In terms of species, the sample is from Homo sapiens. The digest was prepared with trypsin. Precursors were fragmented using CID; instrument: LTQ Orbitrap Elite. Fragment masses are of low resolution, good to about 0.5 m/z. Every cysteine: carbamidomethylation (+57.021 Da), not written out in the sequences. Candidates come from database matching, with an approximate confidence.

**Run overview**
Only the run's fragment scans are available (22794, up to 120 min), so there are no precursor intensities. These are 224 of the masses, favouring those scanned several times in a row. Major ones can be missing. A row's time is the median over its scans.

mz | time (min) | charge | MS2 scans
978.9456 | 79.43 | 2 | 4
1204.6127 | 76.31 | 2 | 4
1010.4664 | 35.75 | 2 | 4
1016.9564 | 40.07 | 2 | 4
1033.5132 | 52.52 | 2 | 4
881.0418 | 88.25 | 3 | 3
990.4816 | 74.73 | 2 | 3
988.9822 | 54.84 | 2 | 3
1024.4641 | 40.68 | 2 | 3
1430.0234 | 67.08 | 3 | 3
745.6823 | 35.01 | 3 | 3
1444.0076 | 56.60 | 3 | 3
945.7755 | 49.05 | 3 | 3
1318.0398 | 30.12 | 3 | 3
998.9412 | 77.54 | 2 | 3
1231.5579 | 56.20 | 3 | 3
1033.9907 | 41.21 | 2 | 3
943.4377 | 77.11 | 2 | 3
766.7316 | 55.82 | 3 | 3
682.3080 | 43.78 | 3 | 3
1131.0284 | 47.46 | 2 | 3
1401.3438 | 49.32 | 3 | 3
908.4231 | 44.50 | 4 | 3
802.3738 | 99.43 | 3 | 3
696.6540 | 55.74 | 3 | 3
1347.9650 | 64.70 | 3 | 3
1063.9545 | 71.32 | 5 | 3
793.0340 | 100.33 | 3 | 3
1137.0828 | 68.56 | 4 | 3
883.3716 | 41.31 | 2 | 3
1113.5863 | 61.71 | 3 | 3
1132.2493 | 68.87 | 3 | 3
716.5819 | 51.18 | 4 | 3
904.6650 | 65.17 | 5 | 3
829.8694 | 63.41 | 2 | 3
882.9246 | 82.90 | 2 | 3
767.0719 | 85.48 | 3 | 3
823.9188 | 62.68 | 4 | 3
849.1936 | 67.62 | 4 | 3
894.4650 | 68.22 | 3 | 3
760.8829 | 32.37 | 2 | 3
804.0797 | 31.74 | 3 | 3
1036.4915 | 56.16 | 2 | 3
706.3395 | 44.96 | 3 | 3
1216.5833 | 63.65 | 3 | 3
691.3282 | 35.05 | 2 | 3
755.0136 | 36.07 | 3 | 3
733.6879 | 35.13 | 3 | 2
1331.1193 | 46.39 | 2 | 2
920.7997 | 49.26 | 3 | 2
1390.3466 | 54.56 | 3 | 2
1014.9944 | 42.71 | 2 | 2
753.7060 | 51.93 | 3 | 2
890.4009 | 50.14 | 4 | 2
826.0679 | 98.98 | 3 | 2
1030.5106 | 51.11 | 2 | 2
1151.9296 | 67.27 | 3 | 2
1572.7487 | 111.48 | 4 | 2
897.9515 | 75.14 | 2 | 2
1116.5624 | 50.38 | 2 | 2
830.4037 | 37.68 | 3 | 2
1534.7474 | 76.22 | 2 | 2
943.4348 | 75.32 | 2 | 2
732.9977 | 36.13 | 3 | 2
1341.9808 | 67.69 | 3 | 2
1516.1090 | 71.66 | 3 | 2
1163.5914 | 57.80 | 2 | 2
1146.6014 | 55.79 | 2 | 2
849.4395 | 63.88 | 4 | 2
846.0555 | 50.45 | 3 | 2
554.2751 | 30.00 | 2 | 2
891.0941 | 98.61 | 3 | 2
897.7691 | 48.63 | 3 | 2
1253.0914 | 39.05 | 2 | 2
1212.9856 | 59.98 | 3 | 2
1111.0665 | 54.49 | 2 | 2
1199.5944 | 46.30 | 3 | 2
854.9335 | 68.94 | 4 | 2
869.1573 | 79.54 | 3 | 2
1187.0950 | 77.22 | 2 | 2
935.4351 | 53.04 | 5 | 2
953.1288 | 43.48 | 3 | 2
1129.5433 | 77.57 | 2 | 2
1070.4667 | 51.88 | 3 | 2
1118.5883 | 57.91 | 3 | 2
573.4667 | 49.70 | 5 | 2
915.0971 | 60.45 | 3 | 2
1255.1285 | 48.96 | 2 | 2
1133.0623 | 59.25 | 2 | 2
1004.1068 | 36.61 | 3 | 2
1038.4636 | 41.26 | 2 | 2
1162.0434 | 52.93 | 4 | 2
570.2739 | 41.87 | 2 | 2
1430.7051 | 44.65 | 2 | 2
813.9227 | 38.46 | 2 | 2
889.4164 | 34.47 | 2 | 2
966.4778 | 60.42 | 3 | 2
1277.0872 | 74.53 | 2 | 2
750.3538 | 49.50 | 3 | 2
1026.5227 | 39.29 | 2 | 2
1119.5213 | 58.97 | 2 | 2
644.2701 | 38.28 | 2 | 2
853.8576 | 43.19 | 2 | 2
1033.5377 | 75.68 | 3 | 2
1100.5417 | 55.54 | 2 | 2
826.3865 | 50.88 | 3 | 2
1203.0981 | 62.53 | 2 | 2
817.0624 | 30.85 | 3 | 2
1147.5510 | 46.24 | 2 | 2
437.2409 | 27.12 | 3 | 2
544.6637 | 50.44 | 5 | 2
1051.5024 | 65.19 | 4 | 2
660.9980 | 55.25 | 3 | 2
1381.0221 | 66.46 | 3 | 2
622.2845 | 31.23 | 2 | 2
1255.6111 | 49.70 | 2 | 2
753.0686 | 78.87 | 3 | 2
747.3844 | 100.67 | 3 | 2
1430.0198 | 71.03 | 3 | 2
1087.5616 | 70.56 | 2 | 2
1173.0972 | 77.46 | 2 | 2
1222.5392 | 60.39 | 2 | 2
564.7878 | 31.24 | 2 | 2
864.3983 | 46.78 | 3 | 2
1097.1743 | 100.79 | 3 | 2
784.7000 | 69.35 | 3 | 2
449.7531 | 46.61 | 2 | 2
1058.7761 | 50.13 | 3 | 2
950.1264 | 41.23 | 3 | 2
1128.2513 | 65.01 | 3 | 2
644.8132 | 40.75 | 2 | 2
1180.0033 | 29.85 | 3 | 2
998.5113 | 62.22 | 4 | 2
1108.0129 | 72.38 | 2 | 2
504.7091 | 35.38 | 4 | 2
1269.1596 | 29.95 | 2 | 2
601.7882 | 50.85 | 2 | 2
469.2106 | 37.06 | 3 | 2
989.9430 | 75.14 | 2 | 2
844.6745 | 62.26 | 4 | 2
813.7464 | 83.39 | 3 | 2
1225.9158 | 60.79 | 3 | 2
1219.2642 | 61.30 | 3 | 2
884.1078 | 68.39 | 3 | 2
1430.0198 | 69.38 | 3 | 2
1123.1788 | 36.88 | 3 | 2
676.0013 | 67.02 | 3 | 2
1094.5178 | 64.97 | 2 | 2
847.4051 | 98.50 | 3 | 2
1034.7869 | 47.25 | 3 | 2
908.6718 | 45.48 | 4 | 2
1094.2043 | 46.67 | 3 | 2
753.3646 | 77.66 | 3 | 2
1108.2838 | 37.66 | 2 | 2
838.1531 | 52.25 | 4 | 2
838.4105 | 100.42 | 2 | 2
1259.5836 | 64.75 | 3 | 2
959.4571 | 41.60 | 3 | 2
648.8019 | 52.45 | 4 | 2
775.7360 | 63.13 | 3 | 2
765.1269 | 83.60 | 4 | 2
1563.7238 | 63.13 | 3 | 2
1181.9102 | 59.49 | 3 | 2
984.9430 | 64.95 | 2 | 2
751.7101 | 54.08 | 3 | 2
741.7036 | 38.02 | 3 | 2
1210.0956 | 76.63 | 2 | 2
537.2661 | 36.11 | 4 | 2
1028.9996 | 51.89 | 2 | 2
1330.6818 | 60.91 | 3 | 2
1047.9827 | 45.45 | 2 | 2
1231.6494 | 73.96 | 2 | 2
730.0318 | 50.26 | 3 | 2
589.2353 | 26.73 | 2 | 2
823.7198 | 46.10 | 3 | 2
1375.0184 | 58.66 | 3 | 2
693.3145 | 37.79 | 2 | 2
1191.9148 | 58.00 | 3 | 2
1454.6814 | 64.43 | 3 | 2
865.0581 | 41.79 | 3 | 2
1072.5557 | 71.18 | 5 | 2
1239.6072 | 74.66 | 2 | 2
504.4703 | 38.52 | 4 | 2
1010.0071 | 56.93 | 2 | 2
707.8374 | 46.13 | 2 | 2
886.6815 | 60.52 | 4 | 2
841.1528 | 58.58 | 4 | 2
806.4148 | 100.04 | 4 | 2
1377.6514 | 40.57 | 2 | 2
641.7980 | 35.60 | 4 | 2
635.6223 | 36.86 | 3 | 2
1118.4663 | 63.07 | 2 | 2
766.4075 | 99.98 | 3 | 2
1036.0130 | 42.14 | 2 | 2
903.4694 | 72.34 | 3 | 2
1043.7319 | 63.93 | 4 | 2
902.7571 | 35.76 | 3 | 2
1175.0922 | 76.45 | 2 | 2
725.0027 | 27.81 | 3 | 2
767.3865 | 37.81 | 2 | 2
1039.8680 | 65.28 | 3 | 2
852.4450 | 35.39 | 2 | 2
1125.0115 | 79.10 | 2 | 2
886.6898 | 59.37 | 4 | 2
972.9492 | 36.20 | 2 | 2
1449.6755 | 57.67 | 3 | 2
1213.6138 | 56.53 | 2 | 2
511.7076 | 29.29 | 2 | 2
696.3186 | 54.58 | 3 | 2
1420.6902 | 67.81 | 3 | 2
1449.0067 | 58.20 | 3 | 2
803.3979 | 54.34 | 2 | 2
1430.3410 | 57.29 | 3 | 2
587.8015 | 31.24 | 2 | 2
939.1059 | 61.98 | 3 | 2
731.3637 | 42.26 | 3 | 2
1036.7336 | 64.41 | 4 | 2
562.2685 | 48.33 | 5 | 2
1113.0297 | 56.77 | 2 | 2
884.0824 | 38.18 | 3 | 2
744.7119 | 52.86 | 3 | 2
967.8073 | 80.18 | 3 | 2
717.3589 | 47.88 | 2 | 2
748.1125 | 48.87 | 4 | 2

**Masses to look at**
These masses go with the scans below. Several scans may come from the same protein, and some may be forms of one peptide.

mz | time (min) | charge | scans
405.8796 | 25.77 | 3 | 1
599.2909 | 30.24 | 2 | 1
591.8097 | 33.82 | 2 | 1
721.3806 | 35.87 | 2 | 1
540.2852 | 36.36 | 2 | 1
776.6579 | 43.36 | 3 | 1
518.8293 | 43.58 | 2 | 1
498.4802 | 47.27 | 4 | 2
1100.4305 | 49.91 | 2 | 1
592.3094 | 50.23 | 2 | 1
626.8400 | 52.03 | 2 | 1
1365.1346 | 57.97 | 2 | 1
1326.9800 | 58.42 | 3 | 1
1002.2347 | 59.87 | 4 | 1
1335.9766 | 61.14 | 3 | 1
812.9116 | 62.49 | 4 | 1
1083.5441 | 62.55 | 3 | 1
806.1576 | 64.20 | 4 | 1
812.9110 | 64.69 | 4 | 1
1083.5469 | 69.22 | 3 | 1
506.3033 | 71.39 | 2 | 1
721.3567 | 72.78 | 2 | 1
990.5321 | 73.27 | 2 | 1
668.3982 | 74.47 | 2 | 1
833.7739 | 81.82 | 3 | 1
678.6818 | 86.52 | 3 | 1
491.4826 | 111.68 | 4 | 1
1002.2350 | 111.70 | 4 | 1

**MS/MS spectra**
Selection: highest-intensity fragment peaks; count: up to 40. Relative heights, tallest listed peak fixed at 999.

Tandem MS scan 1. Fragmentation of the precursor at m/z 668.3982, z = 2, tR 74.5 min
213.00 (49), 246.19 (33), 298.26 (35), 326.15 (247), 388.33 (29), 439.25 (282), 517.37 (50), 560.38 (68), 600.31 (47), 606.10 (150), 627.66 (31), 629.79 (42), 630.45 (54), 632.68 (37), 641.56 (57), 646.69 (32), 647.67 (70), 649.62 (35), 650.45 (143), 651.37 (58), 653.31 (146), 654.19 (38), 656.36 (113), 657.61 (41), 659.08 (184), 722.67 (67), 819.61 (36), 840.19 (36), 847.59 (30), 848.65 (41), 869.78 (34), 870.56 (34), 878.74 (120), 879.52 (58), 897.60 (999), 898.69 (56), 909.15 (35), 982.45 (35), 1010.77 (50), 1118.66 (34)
Fragment ions:
213.00,b2
298.26,a3
326.15,b3
388.33,y4
439.25,b4
517.37,y5
630.45,y6
659.08,precursor-H2O++
819.61,b8
897.60,y9
898.69,y9 13C
1010.77,y10
1118.66,b11
Best match: (fo)-SPLLPAVLEGLAK - moderate; alternatively S(fo)PLLPAVLEGLAK - very weak
The site of the modification is ambiguous.

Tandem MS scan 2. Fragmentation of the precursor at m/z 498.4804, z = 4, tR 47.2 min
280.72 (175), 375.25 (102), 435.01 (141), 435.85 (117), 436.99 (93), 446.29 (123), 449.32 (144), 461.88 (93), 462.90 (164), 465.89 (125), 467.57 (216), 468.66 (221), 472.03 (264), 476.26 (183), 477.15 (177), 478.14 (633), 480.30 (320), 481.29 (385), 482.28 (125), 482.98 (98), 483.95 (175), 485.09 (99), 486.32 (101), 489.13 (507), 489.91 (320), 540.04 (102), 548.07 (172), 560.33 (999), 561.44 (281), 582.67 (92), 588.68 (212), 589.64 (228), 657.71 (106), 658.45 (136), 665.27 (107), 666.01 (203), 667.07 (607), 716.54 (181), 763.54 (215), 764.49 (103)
Fragment ions:
375.25,y3
446.29,y4
481.29,b5
482.28,b5 13C
560.33,y6
561.44,y6 13C
665.27,b7-H2O
667.07,b12++
716.54,b13++
Best match: NAHSATTWS(fo)GQYVGGAEAR - very weak; alternatively (fo)-NAHSATTWSGQYVGGAEAR - very weak
The site of the modification is ambiguous.

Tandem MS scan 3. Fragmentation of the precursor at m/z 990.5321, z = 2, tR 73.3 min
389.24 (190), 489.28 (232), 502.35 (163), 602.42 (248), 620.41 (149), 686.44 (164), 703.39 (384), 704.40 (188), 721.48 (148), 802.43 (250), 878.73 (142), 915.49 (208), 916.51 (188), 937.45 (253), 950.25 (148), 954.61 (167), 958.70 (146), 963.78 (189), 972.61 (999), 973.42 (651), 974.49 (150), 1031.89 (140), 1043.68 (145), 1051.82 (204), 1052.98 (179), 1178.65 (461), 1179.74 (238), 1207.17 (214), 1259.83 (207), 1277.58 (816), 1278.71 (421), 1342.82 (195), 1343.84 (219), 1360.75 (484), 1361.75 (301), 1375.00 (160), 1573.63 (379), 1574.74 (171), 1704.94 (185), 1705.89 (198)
Fragment ions:
389.24,y3
489.28,b4-H2O
502.35,y4
602.42,b5-H2O
620.41,b5
686.44,y6-NH3
703.39,y6
704.40,y6 13C
721.48,b6
802.43,y7
915.49,y8
937.45,b8
1043.68,y9
1178.65,b10
1179.74,b10 13C
1259.83,y11
1277.58,b11
1278.71,b11 13C
1360.75,y12
1361.75,y12 13C
1704.94,b15
1705.89,b15 13C
Best match: (fo)-TYLTITDTQLVNSLLEK - moderate

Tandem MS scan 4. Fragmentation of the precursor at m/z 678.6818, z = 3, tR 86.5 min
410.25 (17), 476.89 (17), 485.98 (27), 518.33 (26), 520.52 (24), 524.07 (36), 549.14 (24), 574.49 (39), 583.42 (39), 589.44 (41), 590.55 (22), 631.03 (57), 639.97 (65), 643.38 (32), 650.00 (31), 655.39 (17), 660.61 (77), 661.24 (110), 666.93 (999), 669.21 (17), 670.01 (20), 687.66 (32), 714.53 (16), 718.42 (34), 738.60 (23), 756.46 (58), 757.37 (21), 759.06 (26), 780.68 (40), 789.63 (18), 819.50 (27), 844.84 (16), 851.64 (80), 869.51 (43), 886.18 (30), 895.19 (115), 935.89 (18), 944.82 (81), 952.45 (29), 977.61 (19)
Fragment ions:
518.33,y4
583.42,y11++
589.44,y5
639.97,y12++
643.38,b5
718.42,y6
756.46,b6
757.37,b6 13C
759.06,b14++
819.50,y7
869.51,b7
895.19,y16-H2O++
944.82,b17++
977.61,y9
Best match: INTQWLLTSGTTEANAWK - very strong

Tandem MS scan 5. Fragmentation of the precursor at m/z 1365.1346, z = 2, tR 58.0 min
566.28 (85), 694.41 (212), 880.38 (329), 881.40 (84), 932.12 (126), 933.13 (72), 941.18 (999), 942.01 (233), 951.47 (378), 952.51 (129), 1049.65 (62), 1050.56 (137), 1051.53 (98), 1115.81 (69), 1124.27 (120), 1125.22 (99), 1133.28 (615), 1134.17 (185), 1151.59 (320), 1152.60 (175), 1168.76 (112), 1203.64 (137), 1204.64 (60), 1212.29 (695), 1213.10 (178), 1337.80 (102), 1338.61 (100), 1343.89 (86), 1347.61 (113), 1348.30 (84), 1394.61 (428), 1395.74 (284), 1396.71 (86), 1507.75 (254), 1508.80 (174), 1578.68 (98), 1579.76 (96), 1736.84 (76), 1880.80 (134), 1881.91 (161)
Fragment ions:
566.28,y4
694.41,y5
880.38,y6
881.40,y6 13C
932.12,y17-H2O++
941.18,y17++
951.47,y7
952.51,y7 13C
1050.56,y8
1051.53,y8 13C
1124.27,y21-H2O++
1133.28,y21++
1151.59,y9
1152.60,y9 13C
1168.76,y22++
1212.29,y23++
1337.80,y10
1338.61,y10 13C
1394.61,y11
1395.74,y11 13C
1507.75,y12
1508.80,y12 13C
1578.68,b16 or y13
1736.84,y15
1880.80,y17
1881.91,y17 13C
Best match: (fo)-YDSAPATDGSGTALGWTVAWKNNYR - moderate; alternatively YDS(fo)APATDGSGTALGWTVAWKNNYR - very weak
The site of the modification is ambiguous.

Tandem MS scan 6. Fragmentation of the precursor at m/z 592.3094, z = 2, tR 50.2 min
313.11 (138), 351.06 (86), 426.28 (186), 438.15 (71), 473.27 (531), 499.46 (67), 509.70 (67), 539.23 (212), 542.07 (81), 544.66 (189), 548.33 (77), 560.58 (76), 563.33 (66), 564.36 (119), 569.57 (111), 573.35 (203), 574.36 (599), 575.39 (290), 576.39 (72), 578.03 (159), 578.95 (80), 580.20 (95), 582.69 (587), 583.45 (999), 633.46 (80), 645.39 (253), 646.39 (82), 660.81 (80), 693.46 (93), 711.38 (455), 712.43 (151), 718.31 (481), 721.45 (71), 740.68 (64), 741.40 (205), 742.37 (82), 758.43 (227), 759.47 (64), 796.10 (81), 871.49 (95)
Fragment ions:
313.11,b2
426.28,b3
473.27,y4
539.23,b4
583.45,precursor-H2O++
645.39,y6
646.39,y6 13C
711.38,b6
712.43,b6 13C
741.40,y7-NH3
742.37,y7-NH3 13C
758.43,y7
759.47,y7 13C
871.49,y8
Best match: (fo)-FHLLGDPQTK - weak

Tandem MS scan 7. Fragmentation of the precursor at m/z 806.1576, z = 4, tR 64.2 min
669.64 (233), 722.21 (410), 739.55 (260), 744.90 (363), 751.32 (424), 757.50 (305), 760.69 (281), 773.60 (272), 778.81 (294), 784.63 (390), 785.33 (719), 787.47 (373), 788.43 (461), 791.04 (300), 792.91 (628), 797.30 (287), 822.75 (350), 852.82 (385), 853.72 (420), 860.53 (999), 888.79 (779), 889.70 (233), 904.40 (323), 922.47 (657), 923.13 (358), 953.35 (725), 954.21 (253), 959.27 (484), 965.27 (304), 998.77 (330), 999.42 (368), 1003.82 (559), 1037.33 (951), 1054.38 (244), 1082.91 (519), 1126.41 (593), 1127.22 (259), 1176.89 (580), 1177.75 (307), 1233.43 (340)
Fragment ions:
669.64,y18+++
760.69,y13++
785.33,y22+++
853.72,y15++
904.40,y8
953.35,y17++
1054.38,y19++
1082.91,y20++
1126.41,y21++
Best match: INTQWLLTSGTTEAN(deam)AWKSTLVGHDTFTK - weak; alternatively IN(deam)TQWLLTSGTTEANAWKSTLVGHDTFTK - very weak; alternatively INTQ(deam)WLLTSGTTEANAWKSTLVGHDTFTK - very weak
The site of the modification is ambiguous.

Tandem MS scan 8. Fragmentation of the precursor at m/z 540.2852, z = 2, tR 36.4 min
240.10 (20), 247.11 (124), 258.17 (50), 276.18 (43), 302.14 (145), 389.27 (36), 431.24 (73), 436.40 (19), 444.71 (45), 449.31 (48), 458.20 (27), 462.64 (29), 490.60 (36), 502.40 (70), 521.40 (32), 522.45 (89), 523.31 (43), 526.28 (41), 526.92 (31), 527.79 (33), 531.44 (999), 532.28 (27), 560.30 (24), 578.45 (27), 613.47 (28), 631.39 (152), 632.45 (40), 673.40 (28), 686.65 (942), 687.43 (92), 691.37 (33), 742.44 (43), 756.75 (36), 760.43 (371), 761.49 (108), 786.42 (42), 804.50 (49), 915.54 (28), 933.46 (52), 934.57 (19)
Fragment ions:
258.17,y2-H2O
276.18,y2
302.14,b2-H2O
389.27,y3
431.24,b3-H2O
449.31,b3
502.40,y4
531.44,precursor-H2O++
560.30,b4-H2O
613.47,y5-H2O
631.39,y5
632.45,y5 13C
673.40,b5-H2O
691.37,b5
742.44,y6-H2O
760.43,y6
761.49,y6 13C
786.42,b6-H2O
804.50,b6
915.54,b7-H2O
933.46,b7
934.57,b7 13C
Best match: (fo)-YKEELIEK - strong

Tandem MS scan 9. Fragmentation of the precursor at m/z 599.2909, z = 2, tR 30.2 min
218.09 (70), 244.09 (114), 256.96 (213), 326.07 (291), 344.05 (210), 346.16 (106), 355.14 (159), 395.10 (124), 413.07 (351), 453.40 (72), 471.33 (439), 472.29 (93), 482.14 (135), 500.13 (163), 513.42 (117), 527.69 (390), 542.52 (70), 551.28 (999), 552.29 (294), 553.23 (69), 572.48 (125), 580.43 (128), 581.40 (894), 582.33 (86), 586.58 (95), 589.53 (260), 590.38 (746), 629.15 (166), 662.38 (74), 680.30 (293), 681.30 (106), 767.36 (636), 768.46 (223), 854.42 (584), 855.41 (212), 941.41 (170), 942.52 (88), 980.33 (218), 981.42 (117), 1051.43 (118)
Fragment ions:
218.09,y2
256.96,b2
326.07,b3-H2O
344.05,b3
355.14,y3
413.07,b4-H2O
471.33,y9++
500.13,b5-H2O
527.69,y10++
551.28,y5
552.29,y5 13C
590.38,precursor-H2O++
629.15,b6-H2O
662.38,y6-H2O
680.30,y6
681.30,y6 13C
767.36,y7
768.46,y7 13C
854.42,y8
855.41,y8 13C
941.41,y9
942.52,y9 13C
980.33,b9
981.42,b9 13C
1051.43,b10
Best match: (fo)-DLSSSEPVHAK - strong

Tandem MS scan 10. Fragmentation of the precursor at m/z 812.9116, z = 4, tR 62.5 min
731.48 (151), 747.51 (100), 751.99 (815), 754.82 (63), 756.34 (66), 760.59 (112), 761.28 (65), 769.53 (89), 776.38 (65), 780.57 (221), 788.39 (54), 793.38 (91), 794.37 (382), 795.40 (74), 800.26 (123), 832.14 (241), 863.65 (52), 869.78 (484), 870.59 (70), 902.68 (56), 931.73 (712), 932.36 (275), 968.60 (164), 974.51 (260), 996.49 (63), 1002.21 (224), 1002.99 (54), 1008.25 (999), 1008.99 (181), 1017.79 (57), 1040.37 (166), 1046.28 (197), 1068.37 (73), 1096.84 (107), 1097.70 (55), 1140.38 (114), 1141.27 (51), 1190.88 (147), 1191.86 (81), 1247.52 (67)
Fragment ions: none made
Best match: unknown

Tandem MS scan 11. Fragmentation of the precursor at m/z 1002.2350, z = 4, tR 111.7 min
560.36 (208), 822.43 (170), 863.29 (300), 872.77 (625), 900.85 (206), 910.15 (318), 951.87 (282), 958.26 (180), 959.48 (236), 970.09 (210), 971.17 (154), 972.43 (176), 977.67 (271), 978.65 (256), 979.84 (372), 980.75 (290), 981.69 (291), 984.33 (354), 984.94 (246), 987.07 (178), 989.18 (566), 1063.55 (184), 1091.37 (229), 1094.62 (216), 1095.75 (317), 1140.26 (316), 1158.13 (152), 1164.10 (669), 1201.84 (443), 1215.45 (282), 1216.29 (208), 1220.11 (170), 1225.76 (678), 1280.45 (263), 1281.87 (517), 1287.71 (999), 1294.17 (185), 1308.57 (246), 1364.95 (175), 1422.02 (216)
Fragment ions: none made
Best match: no reliable match

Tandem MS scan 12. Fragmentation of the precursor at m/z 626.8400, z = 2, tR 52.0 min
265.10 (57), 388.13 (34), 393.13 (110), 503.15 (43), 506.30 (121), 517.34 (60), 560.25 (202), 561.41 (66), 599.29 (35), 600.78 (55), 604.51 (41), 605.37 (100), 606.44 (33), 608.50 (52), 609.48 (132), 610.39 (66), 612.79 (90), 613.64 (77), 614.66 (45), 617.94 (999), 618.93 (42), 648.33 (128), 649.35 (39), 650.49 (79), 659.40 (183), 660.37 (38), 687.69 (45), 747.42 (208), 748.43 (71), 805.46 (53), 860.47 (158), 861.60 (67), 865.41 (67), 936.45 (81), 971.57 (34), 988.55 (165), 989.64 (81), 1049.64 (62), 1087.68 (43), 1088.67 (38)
Fragment ions:
265.10,b2
388.13,y4
393.13,b3
506.30,b4
517.34,y5
605.37,b5
606.44,b5 13C
617.94,precursor-H2O++
648.33,y6
649.35,y6 13C
747.42,y7
748.43,y7 13C
860.47,y8
861.60,y8 13C
865.41,b7
936.45,b8
971.57,y9-NH3
988.55,y9
989.64,y9 13C
1049.64,b9
1087.68,y10
Best match: (fo)-HVQLVMEAIGK - strong

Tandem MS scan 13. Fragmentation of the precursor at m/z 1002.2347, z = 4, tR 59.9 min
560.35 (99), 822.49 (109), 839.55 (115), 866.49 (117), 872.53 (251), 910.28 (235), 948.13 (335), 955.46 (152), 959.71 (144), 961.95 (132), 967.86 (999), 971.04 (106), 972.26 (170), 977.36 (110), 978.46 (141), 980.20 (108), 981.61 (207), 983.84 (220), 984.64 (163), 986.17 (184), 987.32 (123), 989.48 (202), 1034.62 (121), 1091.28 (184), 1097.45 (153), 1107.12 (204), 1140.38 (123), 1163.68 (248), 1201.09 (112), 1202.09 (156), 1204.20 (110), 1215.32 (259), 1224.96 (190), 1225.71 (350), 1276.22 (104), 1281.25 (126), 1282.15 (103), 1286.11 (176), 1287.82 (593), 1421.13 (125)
Fragment ions: none made
Best match: no peptide assigned

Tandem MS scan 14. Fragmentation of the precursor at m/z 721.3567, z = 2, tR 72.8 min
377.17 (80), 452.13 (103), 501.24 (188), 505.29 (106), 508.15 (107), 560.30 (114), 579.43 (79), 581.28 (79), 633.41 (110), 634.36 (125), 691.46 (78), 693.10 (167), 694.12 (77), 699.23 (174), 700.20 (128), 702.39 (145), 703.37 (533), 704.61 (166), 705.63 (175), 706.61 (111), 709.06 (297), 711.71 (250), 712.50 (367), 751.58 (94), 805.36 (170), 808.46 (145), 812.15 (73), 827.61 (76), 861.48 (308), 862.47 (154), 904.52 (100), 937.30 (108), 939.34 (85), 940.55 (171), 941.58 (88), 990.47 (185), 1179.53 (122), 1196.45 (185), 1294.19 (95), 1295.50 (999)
Fragment ions:
377.17,y3
452.13,b3
505.29,y4
581.28,b4
634.36,y5
712.50,precursor-H2O++
808.46,b6
861.48,y7
862.47,y7 13C
937.30,b7
990.47,y8
1179.53,b9-NH3
1196.45,b9
1295.50,b10
Best match: (fo)-FYLENLEQMVK - strong

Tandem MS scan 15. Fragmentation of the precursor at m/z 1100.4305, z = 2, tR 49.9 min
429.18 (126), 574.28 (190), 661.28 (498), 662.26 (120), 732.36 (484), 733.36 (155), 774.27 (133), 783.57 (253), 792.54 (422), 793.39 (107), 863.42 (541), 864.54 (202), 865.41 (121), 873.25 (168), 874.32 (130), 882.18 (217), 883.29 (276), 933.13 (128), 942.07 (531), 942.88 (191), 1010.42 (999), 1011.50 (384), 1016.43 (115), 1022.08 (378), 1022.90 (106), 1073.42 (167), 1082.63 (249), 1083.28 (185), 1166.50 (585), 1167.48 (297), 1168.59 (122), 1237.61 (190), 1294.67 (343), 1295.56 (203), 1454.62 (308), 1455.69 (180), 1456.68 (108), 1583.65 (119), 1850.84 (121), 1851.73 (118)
Fragment ions: none made
Best match: none found

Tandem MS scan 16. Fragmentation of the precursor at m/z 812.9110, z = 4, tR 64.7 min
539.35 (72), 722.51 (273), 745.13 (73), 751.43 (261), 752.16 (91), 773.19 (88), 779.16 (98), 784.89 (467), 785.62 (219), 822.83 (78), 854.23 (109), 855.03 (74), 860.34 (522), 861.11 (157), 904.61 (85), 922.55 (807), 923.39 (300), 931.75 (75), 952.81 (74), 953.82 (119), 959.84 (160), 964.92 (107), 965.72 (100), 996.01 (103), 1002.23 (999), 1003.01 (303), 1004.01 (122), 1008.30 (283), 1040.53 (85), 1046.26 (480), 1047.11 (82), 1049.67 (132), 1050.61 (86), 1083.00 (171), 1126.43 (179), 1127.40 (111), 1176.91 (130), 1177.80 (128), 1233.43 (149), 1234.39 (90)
Fragment ions: none made
Best match: no confident match

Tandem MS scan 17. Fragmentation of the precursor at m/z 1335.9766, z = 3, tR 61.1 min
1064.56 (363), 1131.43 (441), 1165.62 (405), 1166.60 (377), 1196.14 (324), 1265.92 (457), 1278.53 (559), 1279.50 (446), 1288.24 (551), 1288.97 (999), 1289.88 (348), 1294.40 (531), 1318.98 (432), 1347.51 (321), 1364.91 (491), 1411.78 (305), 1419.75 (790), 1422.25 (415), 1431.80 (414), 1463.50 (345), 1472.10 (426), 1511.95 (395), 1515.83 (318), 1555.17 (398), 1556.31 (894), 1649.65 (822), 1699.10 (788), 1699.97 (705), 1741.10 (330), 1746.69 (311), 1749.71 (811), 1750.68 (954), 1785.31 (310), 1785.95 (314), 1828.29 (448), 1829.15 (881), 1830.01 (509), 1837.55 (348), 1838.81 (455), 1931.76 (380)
Fragment ions:
1064.56,y10
1131.43,y20++
1165.62,y11
1166.60,y11 13C
1278.53,y12
1279.50,y12 13C
1288.24,y24++
1364.91,b25++
1431.80,b13
1472.10,b27++
1511.95,y28++
1555.17,y29++
1699.10,y31++
1749.71,y32++
1785.31,y33++
1837.55,b35++
Best match: (fo)-NAHSATTWSGQYVGGAEARINTQWLLTSGTTEANAWK - very weak; alternatively NAHS(fo)ATTWSGQYVGGAEARINTQWLLTSGTTEANAWK - very weak
The site of the modification is ambiguous.

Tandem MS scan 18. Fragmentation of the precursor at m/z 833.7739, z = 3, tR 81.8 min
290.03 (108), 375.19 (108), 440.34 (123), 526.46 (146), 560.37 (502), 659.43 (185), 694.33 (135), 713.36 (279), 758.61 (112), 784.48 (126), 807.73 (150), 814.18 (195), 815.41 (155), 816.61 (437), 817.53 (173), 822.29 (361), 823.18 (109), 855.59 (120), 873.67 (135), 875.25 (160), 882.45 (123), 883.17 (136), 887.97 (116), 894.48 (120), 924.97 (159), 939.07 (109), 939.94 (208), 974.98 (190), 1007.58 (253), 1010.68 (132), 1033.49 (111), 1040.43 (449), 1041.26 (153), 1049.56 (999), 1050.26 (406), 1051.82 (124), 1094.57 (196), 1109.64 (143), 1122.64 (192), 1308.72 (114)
Fragment ions:
290.03,b2
375.19,a3
440.34,y4
526.46,y11++
713.36,y7
784.48,y8
814.18,y16++ or b14-H2O++
855.59,y9 or b7-H2O
873.67,b7
894.48,b16++
1049.56,y20++
Best match: (fo)-NFLPILFNLYGQPVAAGDTPAPR - very weak

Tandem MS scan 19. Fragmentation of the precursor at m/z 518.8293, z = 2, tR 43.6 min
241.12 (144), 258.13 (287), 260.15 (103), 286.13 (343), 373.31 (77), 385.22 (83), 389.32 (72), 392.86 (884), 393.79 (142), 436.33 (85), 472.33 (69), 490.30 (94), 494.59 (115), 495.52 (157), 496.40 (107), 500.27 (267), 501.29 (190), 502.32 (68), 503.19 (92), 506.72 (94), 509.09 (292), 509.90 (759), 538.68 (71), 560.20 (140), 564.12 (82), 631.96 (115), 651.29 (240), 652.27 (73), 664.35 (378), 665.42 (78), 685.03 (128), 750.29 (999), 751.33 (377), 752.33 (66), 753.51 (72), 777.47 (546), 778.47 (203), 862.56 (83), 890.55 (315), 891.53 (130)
Fragment ions:
260.15,y2
373.31,y3
389.32,b7++
472.33,y4
509.90,precursor-H2O++
664.35,b6
665.42,b6 13C
753.51,y7
777.47,b7
778.47,b7 13C
862.56,a8
890.55,b8
891.53,b8 13C
Best match: (fo)-RVPSPVLIK - weak; alternatively RVPS(fo)PVLIK - very weak
The site of the modification is ambiguous.

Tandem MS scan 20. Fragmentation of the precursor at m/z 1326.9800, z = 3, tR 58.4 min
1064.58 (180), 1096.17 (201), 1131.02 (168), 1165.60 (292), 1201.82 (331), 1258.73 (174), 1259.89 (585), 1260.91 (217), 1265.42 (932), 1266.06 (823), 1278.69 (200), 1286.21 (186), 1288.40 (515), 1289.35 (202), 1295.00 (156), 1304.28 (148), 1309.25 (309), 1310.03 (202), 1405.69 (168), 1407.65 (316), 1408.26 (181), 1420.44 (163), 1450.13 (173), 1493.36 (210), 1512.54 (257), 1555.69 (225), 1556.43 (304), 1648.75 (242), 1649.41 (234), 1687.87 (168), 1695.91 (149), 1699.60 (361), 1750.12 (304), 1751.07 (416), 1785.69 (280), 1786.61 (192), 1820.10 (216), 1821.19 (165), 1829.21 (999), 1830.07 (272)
Fragment ions:
1064.58,y10
1096.17,y19++
1165.60,y11
1201.82,b23++
1259.89,y23++
1265.42,y35+++
1278.69,y12
1288.40,y24++
1295.00,b24++
1407.65,b26++
1512.54,y28++
1555.69,y29++
1648.75,y30++
1687.87,y15-H2O
1695.91,b32++
1699.60,y31++
1750.12,y32++
1785.69,y33++
1820.10,y34-H2O++
1829.21,y34++
Best match: NAHSATTWSGQYVGGAEARIN(deam)TQWLLTSGTTEANAWK - very weak; alternatively NAHSATTWSGQ(deam)YVGGAEARINTQWLLTSGTTEANAWK - very weak; alternatively NAHSATTWSGQYVGGAEARINTQ(deam)WLLTSGTTEANAWK - very weak; alternatively NAHSATTWSGQYVGGAEARINTQWLLTSGTTEANAWK selected as M+1 - very weak

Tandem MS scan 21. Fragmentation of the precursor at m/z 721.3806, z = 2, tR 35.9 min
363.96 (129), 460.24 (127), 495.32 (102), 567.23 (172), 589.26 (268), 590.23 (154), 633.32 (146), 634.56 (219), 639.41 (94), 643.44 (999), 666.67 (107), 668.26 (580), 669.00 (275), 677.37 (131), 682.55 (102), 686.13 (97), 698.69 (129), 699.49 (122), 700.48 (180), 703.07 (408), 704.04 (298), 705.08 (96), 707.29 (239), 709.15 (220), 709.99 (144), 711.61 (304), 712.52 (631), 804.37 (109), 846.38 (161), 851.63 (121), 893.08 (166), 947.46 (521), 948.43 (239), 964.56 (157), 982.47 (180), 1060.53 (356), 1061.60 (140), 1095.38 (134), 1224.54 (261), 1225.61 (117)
Fragment ions:
460.24,y4
495.32,b4
589.26,y5
643.44,y11++
707.29,b6-NH3
712.52,precursor-H2O++
846.38,y7
947.46,y8
948.43,y8 13C
982.47,b8
1060.53,y9
1061.60,y9 13C
1224.54,b10
1225.61,b10 13C
Best match: (fo)-KPQLTQEELEAK - moderate; alternatively K(fo)PQLTQEELEAK - very weak
The site of the modification is ambiguous.

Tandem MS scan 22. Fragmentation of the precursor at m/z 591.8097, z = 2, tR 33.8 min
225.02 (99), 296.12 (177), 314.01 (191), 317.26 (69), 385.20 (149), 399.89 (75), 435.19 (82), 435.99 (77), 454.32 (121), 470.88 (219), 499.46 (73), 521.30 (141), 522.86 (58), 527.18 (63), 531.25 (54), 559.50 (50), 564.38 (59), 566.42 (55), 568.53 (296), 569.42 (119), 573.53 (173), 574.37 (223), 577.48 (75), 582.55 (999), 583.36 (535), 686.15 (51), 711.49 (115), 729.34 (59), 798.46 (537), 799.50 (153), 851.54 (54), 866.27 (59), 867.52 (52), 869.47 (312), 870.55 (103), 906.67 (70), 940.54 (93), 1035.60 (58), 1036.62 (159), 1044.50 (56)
Fragment ions:
225.02,b2-H2O
296.12,b3-H2O
317.26,y3
385.20,b4
399.89,y7++
435.19,y8++
454.32,y4
470.88,y9++
521.30,y10++
566.42,y5-NH3
582.55,precursor-H2O++
711.49,y6
729.34,b7
798.46,y7
799.50,y7 13C
851.54,y8-H2O
869.47,y8
870.55,y8 13C
940.54,y9
1036.62,b10
Best match: (fo)-ITAASQEHGLK - strong

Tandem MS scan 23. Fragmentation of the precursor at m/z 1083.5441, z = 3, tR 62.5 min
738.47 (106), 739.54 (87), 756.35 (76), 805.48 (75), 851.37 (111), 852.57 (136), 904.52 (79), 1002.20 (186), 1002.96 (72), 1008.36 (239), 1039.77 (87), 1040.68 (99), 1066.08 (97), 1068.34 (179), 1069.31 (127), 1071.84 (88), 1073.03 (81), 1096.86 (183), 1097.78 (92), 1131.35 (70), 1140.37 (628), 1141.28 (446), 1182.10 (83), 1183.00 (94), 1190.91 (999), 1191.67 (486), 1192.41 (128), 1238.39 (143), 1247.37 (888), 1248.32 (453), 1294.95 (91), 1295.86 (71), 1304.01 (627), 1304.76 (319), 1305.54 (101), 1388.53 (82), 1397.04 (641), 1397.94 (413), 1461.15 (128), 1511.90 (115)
Fragment ions:
738.47,b6-H2O
756.35,b6
805.48,y7
851.37,b16++ or b7-H2O
852.57,b7-NH3
904.52,y8
1066.08,b19++
1068.34,y19++
1096.86,y20++
1140.37,y21++
1190.91,y22++
1247.37,y23++
1304.01,y24++
1397.04,y25++
1461.15,y26++
Best match: INTQWLLTSGTTEANAWKS(fo)TLVGHDTFTK - very weak; alternatively INTQWLLTSGTTEANAWKST(fo)LVGHDTFTK - very weak; alternatively INTQWLLTSGT(fo)TEANAWKSTLVGHDTFTK - very weak; alternatively INTQWLLTSGTT(fo)EANAWKSTLVGHDTFTK - very weak
The site of the modification is ambiguous.

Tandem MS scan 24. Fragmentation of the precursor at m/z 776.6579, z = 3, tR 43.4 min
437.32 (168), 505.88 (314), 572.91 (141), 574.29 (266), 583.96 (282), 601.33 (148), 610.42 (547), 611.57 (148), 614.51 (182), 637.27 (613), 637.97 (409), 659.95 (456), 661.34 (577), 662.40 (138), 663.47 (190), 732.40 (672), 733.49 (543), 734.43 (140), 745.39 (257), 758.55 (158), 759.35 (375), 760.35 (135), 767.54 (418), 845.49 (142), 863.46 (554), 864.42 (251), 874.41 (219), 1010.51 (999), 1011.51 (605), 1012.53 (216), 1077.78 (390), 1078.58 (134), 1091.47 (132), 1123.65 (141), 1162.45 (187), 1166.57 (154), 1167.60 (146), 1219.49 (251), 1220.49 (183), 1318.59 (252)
Fragment ions:
437.32,y3
505.88,y8++
572.91,b10-H2O++
574.29,y4
583.96,y10++
601.33,b11-H2O++
610.42,b11++
659.95,b12++
661.34,y5
662.40,y5 13C
732.40,y6
745.39,b6
845.49,y7-H2O
863.46,y7
864.42,y7 13C
874.41,b7
1010.51,y8
1011.51,y8 13C
1077.78,b19++
1091.47,b9
1162.45,b10
1166.57,y10
1219.49,b11
1220.49,b11 13C
1318.59,b12
Best match: RECPSDECGAGVFMASHFDR - very strong

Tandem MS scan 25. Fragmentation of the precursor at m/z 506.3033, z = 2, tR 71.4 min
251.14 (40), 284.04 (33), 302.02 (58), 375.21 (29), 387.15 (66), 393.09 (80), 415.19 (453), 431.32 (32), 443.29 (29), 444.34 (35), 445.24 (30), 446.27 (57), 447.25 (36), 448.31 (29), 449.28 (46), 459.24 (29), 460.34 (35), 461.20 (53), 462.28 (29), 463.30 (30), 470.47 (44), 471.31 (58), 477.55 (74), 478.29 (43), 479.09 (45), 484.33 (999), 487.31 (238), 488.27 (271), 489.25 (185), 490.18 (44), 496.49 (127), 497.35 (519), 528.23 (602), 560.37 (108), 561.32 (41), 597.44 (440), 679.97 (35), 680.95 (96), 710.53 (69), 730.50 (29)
Fragment ions:
284.04,b2-H2O
302.02,b2
415.19,b3
484.33,y4
497.35,precursor-H2O++
528.23,b4
597.44,y5
710.53,y6
Best match: (fo)-SWLLPVIR - strong

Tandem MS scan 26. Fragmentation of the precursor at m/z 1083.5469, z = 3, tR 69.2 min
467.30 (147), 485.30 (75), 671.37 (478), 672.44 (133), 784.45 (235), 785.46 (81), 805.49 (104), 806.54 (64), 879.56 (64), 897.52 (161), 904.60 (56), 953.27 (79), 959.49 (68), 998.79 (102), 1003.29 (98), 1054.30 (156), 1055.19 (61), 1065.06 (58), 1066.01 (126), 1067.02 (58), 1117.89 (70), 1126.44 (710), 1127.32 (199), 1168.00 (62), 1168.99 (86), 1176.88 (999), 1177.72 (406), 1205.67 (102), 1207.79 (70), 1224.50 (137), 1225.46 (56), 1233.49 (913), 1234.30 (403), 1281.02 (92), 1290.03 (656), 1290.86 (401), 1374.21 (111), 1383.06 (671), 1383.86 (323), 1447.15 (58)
Fragment ions:
467.30,b4-H2O
485.30,b4
671.37,b5
672.44,b5 13C
784.45,b6
785.46,b6 13C
805.49,y7
806.54,y7 13C
897.52,b7
904.60,y8
953.27,y17++
998.79,y27+++
1054.30,y19++
1066.01,b19++
1126.44,y21++
1176.88,y22++
1205.67,y11
1233.49,y23++
1290.03,y24++
1383.06,y25++
Best match: (fo)-INTQWLLTSGTTEANAWKSTLVGHDTFTK - weak

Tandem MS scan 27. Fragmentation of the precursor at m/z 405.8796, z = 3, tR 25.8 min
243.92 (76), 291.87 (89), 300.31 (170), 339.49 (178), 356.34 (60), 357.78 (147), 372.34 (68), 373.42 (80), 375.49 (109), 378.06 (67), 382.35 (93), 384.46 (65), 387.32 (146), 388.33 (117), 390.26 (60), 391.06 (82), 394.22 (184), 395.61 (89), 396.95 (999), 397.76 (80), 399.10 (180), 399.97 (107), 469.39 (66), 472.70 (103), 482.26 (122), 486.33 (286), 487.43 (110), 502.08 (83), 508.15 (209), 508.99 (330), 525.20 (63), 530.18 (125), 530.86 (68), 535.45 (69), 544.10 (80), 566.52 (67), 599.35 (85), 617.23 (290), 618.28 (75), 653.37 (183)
Fragment ions:
300.31,y5++ or b5-H2O++
357.78,y6++
372.34,y3
472.70,y8++
486.33,y4
487.43,y4 13C
502.08,b4
530.18,y9++
535.45,b9++
599.35,y5
617.23,b5
618.28,b5 13C
Best match: (fo)-KDTEDINKPK - moderate

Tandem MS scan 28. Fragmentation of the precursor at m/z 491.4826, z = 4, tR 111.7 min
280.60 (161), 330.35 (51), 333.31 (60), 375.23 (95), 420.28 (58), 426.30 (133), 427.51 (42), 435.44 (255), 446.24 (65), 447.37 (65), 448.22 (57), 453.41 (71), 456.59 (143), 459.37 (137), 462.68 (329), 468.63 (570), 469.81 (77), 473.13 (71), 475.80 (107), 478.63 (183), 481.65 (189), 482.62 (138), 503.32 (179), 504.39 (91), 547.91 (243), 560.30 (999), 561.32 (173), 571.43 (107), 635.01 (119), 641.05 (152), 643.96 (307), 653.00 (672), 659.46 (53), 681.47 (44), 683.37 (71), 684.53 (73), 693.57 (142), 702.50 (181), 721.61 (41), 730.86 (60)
Fragment ions:
330.35,y7++
375.23,y3
435.44,b8++
446.24,y4
475.80,y9++
478.63,b9++
503.32,y5
547.91,y11++
560.30,y6
561.32,y6 13C
571.43,b11++
641.05,y12++
643.96,b12-H2O++
653.00,b12++
659.46,y7
683.37,b7
693.57,b13-H2O++
702.50,b13++
730.86,b14++
Best match: NAHSATTWSGQYVGGAEAR - very strong

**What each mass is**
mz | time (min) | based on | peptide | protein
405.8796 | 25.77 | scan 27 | (fo)-KDTEDINKPK (uncertain) | NOC3L, if the peptide is right
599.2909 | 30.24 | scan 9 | (fo)-DLSSSEPVHAK | NOC3L
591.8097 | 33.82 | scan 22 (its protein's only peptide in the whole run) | (fo)-ITAASQEHGLK | MRPL20 (rests on one peptide)
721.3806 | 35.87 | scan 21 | (fo)-KPQLTQEELEAK (site uncertain) | SFSWAP
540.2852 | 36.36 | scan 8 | (fo)-YKEELIEK | RPL26L1
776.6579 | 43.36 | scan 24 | RECPSDECGAGVFMASHFDR | RPS27A
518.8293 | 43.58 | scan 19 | (fo)-RVPSPVLIK (uncertain) | RRP12, if the peptide is right
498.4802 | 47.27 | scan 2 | NAHSATTWS(fo)GQYVGGAEAR (only a guess) | Streptavidin (P22629) of Streptomyces avidinii, a contaminant, if the peptide is right
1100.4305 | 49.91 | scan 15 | unlabelled | -
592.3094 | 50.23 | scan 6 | (fo)-FHLLGDPQTK (only a guess) | SIGLEC7, if the peptide is right
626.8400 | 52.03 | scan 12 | (fo)-HVQLVMEAIGK | RRP12
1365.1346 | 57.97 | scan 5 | (fo)-YDSAPATDGSGTALGWTVAWKNNYR (uncertain) | Streptavidin (P22629) of Streptomyces avidinii, a contaminant, if the peptide is right
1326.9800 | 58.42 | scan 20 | NAHSATTWSGQYVGGAEARIN(deam)TQWLLTSGTTEANAWK (only a guess) | Streptavidin (P22629) of Streptomyces avidinii, a contaminant, if the peptide is right
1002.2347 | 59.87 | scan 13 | unlabelled | -
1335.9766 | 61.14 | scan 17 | (fo)-NAHSATTWSGQYVGGAEARINTQWLLTSGTTEANAWK (only a guess) | Streptavidin (P22629) of Streptomyces avidinii, a contaminant, if the peptide is right
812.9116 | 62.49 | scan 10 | unlabelled | -
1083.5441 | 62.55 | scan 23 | INTQWLLTSGTTEANAWKS(fo)TLVGHDTFTK (only a guess) | Streptavidin (P22629) of Streptomyces avidinii, a contaminant, if the peptide is right
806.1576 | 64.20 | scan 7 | INTQWLLTSGTTEAN(deam)AWKSTLVGHDTFTK (uncertain) | Streptavidin (P22629) of Streptomyces avidinii, a contaminant, if the peptide is right
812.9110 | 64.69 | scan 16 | unlabelled | -
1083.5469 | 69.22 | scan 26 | (fo)-INTQWLLTSGTTEANAWKSTLVGHDTFTK (only a guess) | Streptavidin (P22629) of Streptomyces avidinii, a contaminant, if the peptide is right
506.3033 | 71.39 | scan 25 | (fo)-SWLLPVIR | RRP12
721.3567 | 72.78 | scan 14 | (fo)-FYLENLEQMVK | NOC3L
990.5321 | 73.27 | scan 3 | (fo)-TYLTITDTQLVNSLLEK (uncertain) | RRP12, if the peptide is right
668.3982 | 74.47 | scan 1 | (fo)-SPLLPAVLEGLAK (site uncertain) | NOC3L
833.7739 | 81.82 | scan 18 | (fo)-NFLPILFNLYGQPVAAGDTPAPR (only a guess) | RRP12, if the peptide is right
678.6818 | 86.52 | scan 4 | INTQWLLTSGTTEANAWK | Streptavidin (P22629) of Streptomyces avidinii, a contaminant
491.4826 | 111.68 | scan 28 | NAHSATTWSGQYVGGAEAR | Streptavidin (P22629) of Streptomyces avidinii, a contaminant
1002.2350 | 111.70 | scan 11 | unlabelled | -

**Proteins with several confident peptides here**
- Scans 1, 9 and 14: 3 peptides of Nucleolar complex protein 3 homolog (NOC3L, Q8WTT2). These scans cover residues 113-123, 307-317 and 512-524 of its 800 residues. Scan 27 may belong here too.
- Scans 4 and 28: 2 peptides of Streptavidin (P22629, Streptomyces avidinii), a common contaminant. These scans cover residues 109-145 of its 183 residues. Scans 2, 5, 7, 17, 20, 23 and 26 may belong here too.
- Scans 12 and 25: 2 peptides of RRP12-like protein (RRP12, Q5JTH9). These scans cover residues 567-574 and 981-991 of its 1297 residues. Scans 3, 18 and 19 may belong here too.